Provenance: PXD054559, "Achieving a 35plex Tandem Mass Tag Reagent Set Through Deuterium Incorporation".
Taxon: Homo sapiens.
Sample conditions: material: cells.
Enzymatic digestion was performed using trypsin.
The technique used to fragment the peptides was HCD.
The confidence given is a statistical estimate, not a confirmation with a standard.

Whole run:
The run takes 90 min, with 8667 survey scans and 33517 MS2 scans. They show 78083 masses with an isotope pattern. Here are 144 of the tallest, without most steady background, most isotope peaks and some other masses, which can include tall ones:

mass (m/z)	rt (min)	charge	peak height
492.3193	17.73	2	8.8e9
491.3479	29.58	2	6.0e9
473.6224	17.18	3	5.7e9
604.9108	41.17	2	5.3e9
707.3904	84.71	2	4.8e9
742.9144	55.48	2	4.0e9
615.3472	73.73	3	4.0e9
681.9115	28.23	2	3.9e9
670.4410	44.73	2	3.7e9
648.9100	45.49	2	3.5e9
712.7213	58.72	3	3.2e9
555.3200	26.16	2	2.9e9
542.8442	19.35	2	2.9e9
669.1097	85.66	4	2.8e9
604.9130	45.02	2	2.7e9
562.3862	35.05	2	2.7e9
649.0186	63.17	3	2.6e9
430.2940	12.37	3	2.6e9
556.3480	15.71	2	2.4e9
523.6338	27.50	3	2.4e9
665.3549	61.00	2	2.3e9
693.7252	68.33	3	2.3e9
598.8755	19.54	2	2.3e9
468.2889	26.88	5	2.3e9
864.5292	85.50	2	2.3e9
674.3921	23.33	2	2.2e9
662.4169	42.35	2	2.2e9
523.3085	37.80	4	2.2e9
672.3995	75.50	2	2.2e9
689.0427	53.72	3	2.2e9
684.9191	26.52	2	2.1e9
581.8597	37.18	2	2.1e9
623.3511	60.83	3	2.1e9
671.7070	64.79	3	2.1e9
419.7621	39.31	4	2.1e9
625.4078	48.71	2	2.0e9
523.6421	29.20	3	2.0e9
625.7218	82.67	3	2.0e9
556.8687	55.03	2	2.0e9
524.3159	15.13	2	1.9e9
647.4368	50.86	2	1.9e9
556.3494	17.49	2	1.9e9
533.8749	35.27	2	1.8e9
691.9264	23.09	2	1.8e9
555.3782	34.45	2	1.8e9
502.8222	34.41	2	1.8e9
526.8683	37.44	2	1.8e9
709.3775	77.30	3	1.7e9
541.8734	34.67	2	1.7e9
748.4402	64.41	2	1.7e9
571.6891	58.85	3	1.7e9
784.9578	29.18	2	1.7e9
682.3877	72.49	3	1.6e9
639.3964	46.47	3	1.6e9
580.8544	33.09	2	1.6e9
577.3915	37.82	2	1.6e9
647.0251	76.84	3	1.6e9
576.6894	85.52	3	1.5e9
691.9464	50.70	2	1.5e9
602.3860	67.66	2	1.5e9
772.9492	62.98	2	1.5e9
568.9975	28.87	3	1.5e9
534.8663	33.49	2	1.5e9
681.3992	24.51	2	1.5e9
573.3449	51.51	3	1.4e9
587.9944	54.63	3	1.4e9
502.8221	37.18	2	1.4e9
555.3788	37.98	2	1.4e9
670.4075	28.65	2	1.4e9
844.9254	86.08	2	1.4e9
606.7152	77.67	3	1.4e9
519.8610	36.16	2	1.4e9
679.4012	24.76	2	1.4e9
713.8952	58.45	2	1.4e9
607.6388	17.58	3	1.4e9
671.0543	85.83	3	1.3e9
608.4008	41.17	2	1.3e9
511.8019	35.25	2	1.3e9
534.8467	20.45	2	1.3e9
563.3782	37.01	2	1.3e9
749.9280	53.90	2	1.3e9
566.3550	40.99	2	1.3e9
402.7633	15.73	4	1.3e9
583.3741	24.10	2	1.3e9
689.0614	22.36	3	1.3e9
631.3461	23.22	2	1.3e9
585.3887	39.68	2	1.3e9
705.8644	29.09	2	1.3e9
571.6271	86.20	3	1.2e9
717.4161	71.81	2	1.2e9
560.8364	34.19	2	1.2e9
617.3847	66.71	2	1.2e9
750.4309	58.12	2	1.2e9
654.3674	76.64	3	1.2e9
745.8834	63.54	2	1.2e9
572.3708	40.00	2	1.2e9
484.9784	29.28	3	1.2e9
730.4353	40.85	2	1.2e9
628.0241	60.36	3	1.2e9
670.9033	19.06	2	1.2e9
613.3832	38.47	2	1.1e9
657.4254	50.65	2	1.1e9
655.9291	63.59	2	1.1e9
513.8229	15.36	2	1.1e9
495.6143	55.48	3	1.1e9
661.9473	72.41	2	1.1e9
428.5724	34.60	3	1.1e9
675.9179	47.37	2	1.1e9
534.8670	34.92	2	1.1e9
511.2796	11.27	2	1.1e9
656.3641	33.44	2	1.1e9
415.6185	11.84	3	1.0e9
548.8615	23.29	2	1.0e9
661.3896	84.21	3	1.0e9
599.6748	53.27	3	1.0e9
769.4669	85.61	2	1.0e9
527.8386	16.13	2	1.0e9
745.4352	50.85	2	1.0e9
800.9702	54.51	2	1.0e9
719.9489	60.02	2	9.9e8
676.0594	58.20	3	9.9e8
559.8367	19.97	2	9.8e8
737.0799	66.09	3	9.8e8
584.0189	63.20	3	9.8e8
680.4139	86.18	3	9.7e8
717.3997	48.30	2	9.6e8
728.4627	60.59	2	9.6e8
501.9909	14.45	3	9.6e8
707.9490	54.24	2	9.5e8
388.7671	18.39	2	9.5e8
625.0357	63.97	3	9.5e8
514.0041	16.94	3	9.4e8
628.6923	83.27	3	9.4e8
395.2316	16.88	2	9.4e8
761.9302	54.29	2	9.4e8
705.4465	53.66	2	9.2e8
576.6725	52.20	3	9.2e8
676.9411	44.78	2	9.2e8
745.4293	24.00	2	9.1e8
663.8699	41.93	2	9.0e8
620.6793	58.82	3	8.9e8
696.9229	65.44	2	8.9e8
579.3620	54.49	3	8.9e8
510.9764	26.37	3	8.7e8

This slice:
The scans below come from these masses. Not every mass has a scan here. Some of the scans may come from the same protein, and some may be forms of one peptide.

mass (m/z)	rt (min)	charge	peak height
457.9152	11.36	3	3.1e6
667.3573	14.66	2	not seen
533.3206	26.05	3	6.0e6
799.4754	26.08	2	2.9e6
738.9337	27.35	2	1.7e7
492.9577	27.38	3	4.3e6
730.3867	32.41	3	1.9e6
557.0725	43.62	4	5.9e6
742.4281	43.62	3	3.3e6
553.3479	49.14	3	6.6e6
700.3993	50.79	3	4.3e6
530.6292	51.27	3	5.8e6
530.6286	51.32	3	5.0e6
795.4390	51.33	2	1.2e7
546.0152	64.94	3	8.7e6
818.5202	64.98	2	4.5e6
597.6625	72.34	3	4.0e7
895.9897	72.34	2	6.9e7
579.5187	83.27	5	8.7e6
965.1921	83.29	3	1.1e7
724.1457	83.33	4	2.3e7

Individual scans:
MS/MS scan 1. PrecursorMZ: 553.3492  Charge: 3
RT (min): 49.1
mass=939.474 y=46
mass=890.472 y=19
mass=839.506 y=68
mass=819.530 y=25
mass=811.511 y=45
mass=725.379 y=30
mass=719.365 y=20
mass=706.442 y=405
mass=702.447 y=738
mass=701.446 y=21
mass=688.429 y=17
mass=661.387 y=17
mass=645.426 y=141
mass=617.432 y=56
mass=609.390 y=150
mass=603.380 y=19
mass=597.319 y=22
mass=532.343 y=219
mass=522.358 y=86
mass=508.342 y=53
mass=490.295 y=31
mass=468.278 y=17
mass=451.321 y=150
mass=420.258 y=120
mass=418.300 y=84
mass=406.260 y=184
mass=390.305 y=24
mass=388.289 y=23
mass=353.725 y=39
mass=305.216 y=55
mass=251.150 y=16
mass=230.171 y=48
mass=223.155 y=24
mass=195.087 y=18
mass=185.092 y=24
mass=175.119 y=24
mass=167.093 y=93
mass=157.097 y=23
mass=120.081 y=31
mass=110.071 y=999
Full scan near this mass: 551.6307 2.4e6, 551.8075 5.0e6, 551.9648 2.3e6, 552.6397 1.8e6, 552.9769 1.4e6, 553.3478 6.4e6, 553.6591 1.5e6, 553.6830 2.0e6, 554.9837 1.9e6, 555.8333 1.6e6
Assigned peaks: 451.321: y1, 522.358: y2, 609.390: y3, 706.442: y4, 353.725: y4++, 819.530: y5, 418.300: b1, 532.343: b2, 645.426: b3, 702.447: b4, 839.506: b5, 420.258: b5++, 688.429: y4-H2O, 390.305: a1, 617.432: a3, 811.511: a5, 157.097: PS-CO internal, 167.093: GH-CO internal, 185.092: PS internal, 195.087: GH internal, 223.155: HL-CO internal, 251.150: HL internal, 110.071: H immonium, 305.216: whole tag
ID: [TMTpro]-LNIGHLPSAK[TMTpro]
Certainty: 99%
Alternatives: none
Protein: ZZ-type zinc finger-containing protein 3 (ZZZ3, Q8IYH5)

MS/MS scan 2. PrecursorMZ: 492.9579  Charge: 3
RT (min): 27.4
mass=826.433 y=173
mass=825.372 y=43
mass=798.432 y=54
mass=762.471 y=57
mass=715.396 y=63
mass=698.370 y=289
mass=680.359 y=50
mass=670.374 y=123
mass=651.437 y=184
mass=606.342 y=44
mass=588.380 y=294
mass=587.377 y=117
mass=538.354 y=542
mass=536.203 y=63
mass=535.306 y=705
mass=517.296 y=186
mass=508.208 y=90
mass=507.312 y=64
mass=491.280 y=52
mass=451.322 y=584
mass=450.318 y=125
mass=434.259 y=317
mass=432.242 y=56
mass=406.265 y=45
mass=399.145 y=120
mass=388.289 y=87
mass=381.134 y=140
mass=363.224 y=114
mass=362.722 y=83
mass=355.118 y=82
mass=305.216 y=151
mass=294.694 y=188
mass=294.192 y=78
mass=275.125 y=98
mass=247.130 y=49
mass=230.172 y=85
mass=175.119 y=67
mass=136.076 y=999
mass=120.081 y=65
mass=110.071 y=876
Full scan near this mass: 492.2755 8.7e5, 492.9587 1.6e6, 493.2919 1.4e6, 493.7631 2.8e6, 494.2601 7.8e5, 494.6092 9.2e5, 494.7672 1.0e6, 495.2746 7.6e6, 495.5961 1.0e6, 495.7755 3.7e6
Assigned peaks: 451.322: y1, 538.354: y2, 651.437: y3, 434.259: b1, 535.306: b2, 698.370: b3, 826.433: b4, 762.471: y4-NH3, 517.296: b2-H2O, 680.359: b3-H2O, 406.265: a1, 507.312: a2, 670.374: a3, 798.432: a4, 136.076: Y immonium, 305.216: whole tag
ID: [TMTpro]-ETYQLSK[TMTpro]
Certainty: 99%
Alternatives: none
Protein: WD repeat and coiled-coil-containing protein (WDCP, Q9H6R7)

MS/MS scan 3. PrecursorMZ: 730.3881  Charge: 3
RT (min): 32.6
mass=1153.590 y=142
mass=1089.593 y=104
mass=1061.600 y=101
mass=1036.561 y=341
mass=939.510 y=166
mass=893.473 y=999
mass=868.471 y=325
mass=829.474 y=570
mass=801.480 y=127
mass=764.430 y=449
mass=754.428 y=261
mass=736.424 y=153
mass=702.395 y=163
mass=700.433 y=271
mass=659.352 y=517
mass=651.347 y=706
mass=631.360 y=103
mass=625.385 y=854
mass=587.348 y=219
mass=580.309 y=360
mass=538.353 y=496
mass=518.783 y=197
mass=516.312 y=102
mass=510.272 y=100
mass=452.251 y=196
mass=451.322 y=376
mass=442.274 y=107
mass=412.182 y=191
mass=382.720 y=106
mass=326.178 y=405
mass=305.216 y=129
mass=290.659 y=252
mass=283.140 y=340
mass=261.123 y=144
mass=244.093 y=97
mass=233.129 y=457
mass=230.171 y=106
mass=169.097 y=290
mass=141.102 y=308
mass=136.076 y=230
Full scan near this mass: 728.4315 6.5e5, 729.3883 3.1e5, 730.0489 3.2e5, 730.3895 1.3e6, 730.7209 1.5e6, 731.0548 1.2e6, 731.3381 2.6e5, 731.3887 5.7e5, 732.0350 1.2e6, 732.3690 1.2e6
Assigned peaks: 451.322: y1, 538.353: y2, 625.385: y3, 754.428: y4, 868.471: y5, 939.510: y6, 1036.561: y7, 518.783: y7++, 452.251: b1, 580.309: b2, 651.347: b3, 764.430: b4, 893.473: b5, 1153.590: b7, 736.424: y4-H2O, 510.272: y7-NH3++, 516.312: b2-CH4SO, 587.348: b3-CH4SO, 700.433: b4-CH4SO, 829.474: b5-CH4SO, 1089.593: b7-CH4SO, 141.102: PA-CO internal, 169.097: PA internal, 233.129: PY-CO internal, 244.093: NE internal, 261.123: PY internal, 283.140: PAN internal, 412.182: PANE internal, 136.076: Y immonium, 305.216: whole tag
ID: [TMTpro]-M[Oxidation]QALEPYPANESSK[TMTpro]
Certainty: 99%
Alternatives: none
Protein: mRNA cap guanine-N(7) methyltransferase (RNMT, O43148)

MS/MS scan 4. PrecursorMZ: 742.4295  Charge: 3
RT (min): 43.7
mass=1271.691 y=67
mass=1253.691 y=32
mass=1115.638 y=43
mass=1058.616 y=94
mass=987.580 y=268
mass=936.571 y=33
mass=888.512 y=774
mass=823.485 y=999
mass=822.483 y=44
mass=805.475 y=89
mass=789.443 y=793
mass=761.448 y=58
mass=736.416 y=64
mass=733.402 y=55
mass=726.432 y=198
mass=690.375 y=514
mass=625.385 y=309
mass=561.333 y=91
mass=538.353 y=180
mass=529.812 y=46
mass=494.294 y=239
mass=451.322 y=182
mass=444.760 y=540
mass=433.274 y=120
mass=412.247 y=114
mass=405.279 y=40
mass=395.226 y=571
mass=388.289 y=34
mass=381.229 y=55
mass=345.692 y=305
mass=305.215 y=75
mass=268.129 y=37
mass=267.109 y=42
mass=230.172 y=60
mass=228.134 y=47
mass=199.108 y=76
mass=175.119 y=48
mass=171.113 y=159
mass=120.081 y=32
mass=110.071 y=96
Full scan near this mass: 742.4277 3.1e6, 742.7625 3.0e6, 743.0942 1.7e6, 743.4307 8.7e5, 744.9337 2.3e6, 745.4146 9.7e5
Assigned peaks: 451.322: y1, 538.353: y2, 625.385: y3, 726.432: y4, 823.485: y5, 412.247: y5++, 936.571: y6, 433.274: b1, 561.333: b2, 690.375: b3, 789.443: b4, 888.512: b5, 987.580: b6, 1058.616: b7, 1115.638: b8, 805.475: y5-H2O, 1271.691: b10-H2O, 405.279: a1, 761.448: a4, 736.416: precursor-H2O+++, 171.113: VA internal, 199.108: PT internal, 228.134: VAG internal, 305.215: whole tag
ID: [TMTpro]-QQEVVVAGSSLPTSSK[TMTpro]
Certainty: 99%
Alternatives: none
Protein: Golgi resident protein GCP60 (ACBD3, Q9H3P7)

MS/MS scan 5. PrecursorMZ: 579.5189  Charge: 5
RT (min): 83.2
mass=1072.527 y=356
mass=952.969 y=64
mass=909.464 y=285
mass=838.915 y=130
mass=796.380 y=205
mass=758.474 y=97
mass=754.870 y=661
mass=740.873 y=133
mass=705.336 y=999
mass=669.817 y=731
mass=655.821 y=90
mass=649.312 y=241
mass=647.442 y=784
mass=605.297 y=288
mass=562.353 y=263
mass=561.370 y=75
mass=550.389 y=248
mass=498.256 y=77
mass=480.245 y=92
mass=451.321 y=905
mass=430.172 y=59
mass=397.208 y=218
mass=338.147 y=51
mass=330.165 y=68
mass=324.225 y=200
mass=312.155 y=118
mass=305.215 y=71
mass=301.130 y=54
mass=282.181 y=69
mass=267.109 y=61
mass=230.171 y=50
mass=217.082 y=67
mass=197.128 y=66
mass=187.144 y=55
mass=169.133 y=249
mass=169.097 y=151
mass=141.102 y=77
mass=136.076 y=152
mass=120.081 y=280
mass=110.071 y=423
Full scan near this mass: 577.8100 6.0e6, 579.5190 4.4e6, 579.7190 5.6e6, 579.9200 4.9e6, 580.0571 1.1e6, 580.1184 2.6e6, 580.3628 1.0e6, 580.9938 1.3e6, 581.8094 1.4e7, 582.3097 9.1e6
Assigned peaks: 451.321: y1, 550.389: y2, 647.442: y3, 324.225: y3++, 649.312: b3, 796.380: b4, 909.464: b5, 1072.527: b6, 605.297: b7++, 669.817: b8++, 705.336: b9++, 754.870: b10++, 838.915: b12++, 952.969: b14++, 758.474: y4-NH3, 141.102: PA-CO internal, 169.097: PA internal, 169.133: VP-CO internal, 197.128: VP internal, 217.082: DT internal, 267.109: HE internal, 282.181: PAL internal, 301.130: YH internal, 312.155: LDT-H2O internal, 330.165: LDT internal, 338.147: HEA internal, 397.208: EAVP internal, 430.172: YHE internal, 498.256: PALDT internal, 110.071: H immonium, 120.081: F immonium, 136.076: Y immonium, 305.215: whole tag
ID: [TMTpro]-DNDFIYHEAVPALDTLQPVK[TMTpro]
Certainty: 99%
Alternatives: none
Protein: Tyrosine-protein phosphatase non-receptor type 23 (PTPN23, Q9H3S7)

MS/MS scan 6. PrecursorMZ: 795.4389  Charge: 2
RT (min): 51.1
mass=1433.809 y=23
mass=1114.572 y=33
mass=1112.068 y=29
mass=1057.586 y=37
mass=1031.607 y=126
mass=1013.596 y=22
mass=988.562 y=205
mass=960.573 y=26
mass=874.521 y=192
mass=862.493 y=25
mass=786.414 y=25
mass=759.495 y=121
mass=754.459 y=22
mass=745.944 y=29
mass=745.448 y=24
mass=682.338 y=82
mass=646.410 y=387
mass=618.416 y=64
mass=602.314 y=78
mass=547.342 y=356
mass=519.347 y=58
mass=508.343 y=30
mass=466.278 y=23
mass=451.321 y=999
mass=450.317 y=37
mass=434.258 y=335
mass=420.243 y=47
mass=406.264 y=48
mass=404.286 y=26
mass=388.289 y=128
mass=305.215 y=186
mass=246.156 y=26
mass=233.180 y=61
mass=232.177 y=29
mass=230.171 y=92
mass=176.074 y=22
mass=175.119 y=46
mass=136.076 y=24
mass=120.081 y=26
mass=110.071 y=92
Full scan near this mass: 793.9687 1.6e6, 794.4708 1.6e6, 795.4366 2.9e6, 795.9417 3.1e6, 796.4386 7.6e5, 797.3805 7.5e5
Assigned peaks: 451.321: y1, 602.314: y2, 434.258: b1, 547.342: b2, 646.410: b3, 759.495: b4, 874.521: b5, 988.562: b6, 406.264: a1, 519.347: a2, 618.416: a3, 960.573: a6, 305.215: whole tag
ID: [TMTpro]-ELVLDNC[Trioxidation]K[TMTpro]
Certainty: 90%
Alternatives: none
Protein: Acidic leucine-rich nuclear phosphoprotein 32 family member B (ANP32B, Q92688)

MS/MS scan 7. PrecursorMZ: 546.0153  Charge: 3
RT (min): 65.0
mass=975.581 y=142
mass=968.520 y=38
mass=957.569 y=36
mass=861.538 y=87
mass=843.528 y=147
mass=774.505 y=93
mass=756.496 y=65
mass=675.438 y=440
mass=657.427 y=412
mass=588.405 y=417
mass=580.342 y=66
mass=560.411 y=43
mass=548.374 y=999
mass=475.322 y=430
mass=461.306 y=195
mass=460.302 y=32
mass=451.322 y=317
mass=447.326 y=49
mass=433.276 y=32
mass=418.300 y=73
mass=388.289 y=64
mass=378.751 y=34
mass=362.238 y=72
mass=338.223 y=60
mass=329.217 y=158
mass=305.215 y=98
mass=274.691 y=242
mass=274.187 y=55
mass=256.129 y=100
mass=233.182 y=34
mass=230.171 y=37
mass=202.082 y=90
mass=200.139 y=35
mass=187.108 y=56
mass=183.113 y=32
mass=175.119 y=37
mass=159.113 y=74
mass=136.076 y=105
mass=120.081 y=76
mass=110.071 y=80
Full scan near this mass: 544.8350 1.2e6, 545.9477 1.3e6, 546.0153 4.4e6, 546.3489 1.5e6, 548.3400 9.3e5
Assigned peaks: 451.322: y1, 548.374: y2, 274.691: y2++, 362.238: b1, 475.322: b2, 588.405: b3, 675.438: b4, 774.505: b5, 861.538: b6, 975.581: b7, 657.427: b4-H2O, 756.496: b5-H2O, 843.528: b6-H2O, 957.569: b7-H2O, 447.326: a2, 560.411: a3, 159.113: SV-CO internal, 187.108: SV internal, 202.082: SN internal, 305.215: whole tag
ID: [TMTpro]-GLISVSNLPK[TMTpro]
Certainty: 99%
Alternatives: none
Protein: Acidic leucine-rich nuclear phosphoprotein 32 family member B (ANP32B, Q92688)

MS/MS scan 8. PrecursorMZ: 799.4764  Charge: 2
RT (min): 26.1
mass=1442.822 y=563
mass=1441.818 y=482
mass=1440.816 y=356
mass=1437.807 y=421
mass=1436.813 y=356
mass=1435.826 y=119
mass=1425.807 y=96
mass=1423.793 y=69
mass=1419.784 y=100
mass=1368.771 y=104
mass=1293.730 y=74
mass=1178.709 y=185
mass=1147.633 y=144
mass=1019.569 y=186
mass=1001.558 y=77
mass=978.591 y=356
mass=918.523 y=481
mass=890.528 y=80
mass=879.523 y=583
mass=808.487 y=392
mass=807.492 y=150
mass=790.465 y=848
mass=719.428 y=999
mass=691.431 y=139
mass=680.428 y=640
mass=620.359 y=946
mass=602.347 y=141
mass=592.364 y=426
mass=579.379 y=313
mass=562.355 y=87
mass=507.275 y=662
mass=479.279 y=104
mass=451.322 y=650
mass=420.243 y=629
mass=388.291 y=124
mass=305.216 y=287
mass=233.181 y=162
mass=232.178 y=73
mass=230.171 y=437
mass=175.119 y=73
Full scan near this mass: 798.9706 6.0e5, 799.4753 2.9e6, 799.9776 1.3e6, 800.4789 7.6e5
Assigned peaks: 451.322: y1, 579.379: y2, 680.428: y3, 808.487: y4, 879.523: y5, 978.591: y6, 1178.709: y8, 420.243: b1, 507.275: b2, 620.359: b3, 719.428: b4, 790.465: b5, 918.523: b6, 1019.569: b7, 1147.633: b8, 562.355: y2-NH3, 602.347: b3-H2O, 1001.558: b7-H2O, 479.279: a2, 592.364: a3, 691.431: a4, 890.528: a6, 305.216: whole tag
ID: [TMTpro]-DSIVAQTQK[TMTpro]
Certainty: 99%
Alternatives: none
Protein: Protein PRR14L (PRR14L, Q5THK1)

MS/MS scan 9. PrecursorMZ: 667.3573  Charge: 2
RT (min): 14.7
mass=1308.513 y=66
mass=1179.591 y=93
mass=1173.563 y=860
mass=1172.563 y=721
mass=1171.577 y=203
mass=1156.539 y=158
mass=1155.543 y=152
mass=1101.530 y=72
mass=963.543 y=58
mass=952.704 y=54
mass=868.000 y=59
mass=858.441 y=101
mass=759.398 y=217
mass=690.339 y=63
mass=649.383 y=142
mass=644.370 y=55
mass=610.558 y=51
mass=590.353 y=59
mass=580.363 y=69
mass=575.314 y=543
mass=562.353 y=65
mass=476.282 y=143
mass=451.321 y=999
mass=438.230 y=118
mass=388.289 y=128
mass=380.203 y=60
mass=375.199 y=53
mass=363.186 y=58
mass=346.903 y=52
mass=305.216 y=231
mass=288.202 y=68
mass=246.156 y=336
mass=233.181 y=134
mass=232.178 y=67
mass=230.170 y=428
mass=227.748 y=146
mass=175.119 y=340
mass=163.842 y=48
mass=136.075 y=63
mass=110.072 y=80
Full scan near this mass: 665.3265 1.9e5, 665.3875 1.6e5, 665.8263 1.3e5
Assigned peaks: 175.119: y1, 246.156: y2, 375.199: y3, 575.314: y5, 690.339: y6, 858.441: y8, 476.282: b2, 644.370: b4, 759.398: b5, 305.216: whole tag
ID: [TMTpro]-GNPADVTEAR
Certainty: 99%
Alternatives: none
Protein: Phospholipid phosphatase 2 (PLPP2, O43688)

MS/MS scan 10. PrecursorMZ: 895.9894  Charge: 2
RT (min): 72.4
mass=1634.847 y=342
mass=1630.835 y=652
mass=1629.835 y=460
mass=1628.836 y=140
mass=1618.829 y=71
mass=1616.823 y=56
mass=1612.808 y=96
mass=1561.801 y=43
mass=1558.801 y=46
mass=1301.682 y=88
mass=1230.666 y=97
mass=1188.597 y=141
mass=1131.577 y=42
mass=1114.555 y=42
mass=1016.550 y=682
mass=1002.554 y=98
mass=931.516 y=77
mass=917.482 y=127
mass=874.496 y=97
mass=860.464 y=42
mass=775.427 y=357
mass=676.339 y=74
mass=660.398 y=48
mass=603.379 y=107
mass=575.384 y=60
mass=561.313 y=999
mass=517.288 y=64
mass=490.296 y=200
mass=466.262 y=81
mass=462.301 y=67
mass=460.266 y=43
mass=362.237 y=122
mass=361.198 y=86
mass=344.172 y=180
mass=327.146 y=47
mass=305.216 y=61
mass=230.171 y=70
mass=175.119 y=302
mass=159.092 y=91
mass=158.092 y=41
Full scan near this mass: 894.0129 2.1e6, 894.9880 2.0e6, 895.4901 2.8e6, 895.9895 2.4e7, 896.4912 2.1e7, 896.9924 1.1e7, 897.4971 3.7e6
Assigned peaks: 175.119: y1, 361.198: y2, 460.266: y3, 561.313: y4, 676.339: y5, 860.464: y7, 917.482: y8, 1016.550: y9, 1131.577: y10, 1188.597: y11, 1301.682: y12, 362.237: b1, 490.296: b2, 603.379: b3, 660.398: b4, 775.427: b5, 874.496: b6, 931.516: b7, 1002.554: b8, 1230.666: b10, 158.092: y1-NH3, 344.172: y2-NH3, 1114.555: y10-NH3, 462.301: a2, 575.384: a3, 159.092: W immonium, 305.216: whole tag
ID: [TMTpro]-GQLGDVGALDTVWR
Certainty: 99%
Alternatives: none
Protein: Tyrosine-protein phosphatase non-receptor type 23 (PTPN23, Q9H3S7)

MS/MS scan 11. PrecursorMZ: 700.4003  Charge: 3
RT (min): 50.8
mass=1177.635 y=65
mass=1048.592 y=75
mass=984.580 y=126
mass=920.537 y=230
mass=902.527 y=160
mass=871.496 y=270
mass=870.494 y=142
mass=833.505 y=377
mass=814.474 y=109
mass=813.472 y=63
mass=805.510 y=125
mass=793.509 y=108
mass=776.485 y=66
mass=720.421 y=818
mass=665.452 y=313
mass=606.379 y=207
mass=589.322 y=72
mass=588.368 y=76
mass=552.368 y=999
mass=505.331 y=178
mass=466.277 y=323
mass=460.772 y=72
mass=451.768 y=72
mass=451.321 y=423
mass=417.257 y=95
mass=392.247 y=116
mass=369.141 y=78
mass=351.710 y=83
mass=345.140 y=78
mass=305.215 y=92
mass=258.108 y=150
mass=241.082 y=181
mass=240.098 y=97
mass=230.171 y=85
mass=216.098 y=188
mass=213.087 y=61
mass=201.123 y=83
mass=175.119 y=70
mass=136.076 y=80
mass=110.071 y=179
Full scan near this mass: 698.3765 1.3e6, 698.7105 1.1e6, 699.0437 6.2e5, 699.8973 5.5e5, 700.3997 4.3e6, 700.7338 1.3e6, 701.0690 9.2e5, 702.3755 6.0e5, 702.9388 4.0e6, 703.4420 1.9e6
Assigned peaks: 451.321: y1, 552.368: y2, 665.452: y3, 793.509: y4, 392.247: b1, 505.331: b2, 606.379: b3, 720.421: b4, 833.505: b5, 920.537: b6, 1048.592: b7, 1177.635: b8, 776.485: y4-NH3, 588.368: b3-H2O, 902.527: b6-H2O, 805.510: a5, 201.123: LS internal, 216.098: TN internal, 240.098: QE-H2O internal, 258.108: QE internal, 345.140: SQE internal, 305.215: whole tag
ID: [TMTpro]-SLTNLSQEEQITK[TMTpro]
Certainty: 99%
Alternatives: none
Protein: tRNA (cytosine(38)-C(5))-methyltransferase (TRDMT1, O14717)

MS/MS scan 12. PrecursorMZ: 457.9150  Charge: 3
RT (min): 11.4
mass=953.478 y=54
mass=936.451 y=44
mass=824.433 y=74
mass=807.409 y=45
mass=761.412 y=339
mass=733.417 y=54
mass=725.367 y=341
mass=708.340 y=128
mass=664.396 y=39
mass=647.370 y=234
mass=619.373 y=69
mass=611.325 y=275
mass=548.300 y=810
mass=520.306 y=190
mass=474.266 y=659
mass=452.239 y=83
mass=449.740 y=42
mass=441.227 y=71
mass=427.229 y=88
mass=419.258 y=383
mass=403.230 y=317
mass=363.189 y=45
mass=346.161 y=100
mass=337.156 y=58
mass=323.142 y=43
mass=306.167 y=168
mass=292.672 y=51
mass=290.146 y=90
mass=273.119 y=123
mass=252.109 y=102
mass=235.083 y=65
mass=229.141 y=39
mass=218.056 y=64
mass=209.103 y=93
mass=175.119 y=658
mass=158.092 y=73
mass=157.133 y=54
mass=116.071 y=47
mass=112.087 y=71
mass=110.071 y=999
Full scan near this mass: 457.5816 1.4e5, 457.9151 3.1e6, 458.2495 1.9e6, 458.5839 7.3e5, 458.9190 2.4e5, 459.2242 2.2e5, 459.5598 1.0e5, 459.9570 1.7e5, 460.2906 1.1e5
Assigned peaks: 175.119: y1, 290.146: y2, 403.230: y3, 474.266: y4, 611.325: y5, 306.167: y5++, 725.367: y6, 363.189: y6++, 824.433: y7, 953.478: y8, 419.258: b1, 548.300: b2, 647.370: b3, 761.412: b4, 449.740: b5++, 158.092: y1-NH3, 273.119: y2-NH3, 708.340: y6-NH3, 807.409: y7-NH3, 936.451: y8-NH3, 441.227: b5-NH3++, 520.306: a2, 619.373: a3, 733.417: a4, 452.239: precursor-NH3+++, 209.103: HA internal, 252.109: NH internal, 110.071: H immonium, 112.087: R-NH3 immonium
ID: [TMTpro]-NEVNHAIDR
Certainty: 99%
Alternatives: none
Protein: Leucine-rich repeat-containing protein 1 (LRRC1, Q9BTT6)

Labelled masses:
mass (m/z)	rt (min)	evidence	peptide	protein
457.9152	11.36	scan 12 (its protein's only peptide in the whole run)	[TMTpro]-NEVNHAIDR	LRRC1 (rests on one peptide)
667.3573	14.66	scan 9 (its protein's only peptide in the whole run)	[TMTpro]-GNPADVTEAR	PLPP2 (rests on one peptide)
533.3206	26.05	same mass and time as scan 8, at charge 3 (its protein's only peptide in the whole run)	[TMTpro]-DSIVAQTQK[TMTpro]	PRR14L (rests on one peptide)
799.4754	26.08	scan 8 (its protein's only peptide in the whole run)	[TMTpro]-DSIVAQTQK[TMTpro]	PRR14L (rests on one peptide)
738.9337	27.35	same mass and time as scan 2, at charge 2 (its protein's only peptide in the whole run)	[TMTpro]-ETYQLSK[TMTpro]	WDCP (rests on one peptide)
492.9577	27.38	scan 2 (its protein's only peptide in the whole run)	[TMTpro]-ETYQLSK[TMTpro]	WDCP (rests on one peptide)
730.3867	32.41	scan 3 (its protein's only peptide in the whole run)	[TMTpro]-M[Oxidation]QALEPYPANESSK[TMTpro]	RNMT (rests on one peptide)
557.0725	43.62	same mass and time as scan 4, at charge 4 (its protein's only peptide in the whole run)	[TMTpro]-QQEVVVAGSSLPTSSK[TMTpro]	ACBD3 (rests on one peptide)
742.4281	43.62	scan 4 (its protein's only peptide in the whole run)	[TMTpro]-QQEVVVAGSSLPTSSK[TMTpro]	ACBD3 (rests on one peptide)
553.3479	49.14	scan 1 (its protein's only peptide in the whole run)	[TMTpro]-LNIGHLPSAK[TMTpro]	ZZZ3 (rests on one peptide)
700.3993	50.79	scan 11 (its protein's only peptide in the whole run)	[TMTpro]-SLTNLSQEEQITK[TMTpro]	TRDMT1 (rests on one peptide)
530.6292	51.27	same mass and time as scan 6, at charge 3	[TMTpro]-ELVLDNC[Trioxidation]K[TMTpro]	ANP32B
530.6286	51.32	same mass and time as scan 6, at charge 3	[TMTpro]-ELVLDNC[Trioxidation]K[TMTpro]	ANP32B
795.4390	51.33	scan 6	[TMTpro]-ELVLDNC[Trioxidation]K[TMTpro]	ANP32B
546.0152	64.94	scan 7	[TMTpro]-GLISVSNLPK[TMTpro]	ANP32B
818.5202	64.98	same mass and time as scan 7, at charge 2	[TMTpro]-GLISVSNLPK[TMTpro]	ANP32B
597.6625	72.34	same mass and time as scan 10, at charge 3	[TMTpro]-GQLGDVGALDTVWR	PTPN23
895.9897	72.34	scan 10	[TMTpro]-GQLGDVGALDTVWR	PTPN23
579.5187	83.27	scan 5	[TMTpro]-DNDFIYHEAVPALDTLQPVK[TMTpro]	PTPN23
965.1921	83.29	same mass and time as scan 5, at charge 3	[TMTpro]-DNDFIYHEAVPALDTLQPVK[TMTpro]	PTPN23
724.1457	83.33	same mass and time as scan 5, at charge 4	[TMTpro]-DNDFIYHEAVPALDTLQPVK[TMTpro]	PTPN23

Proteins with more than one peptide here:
- Scans 5 and 10: 2 peptides of Tyrosine-protein phosphatase non-receptor type 23 (PTPN23, Q9H3S7). These scans cover residues 315-334 and 1183-1196 of its 1636 residues.
- Scans 6 and 7: 2 peptides of Acidic leucine-rich nuclear phosphoprotein 32 family member B (ANP32B, Q92688). These scans cover residues 21-28 and 53-62 of its 251 residues.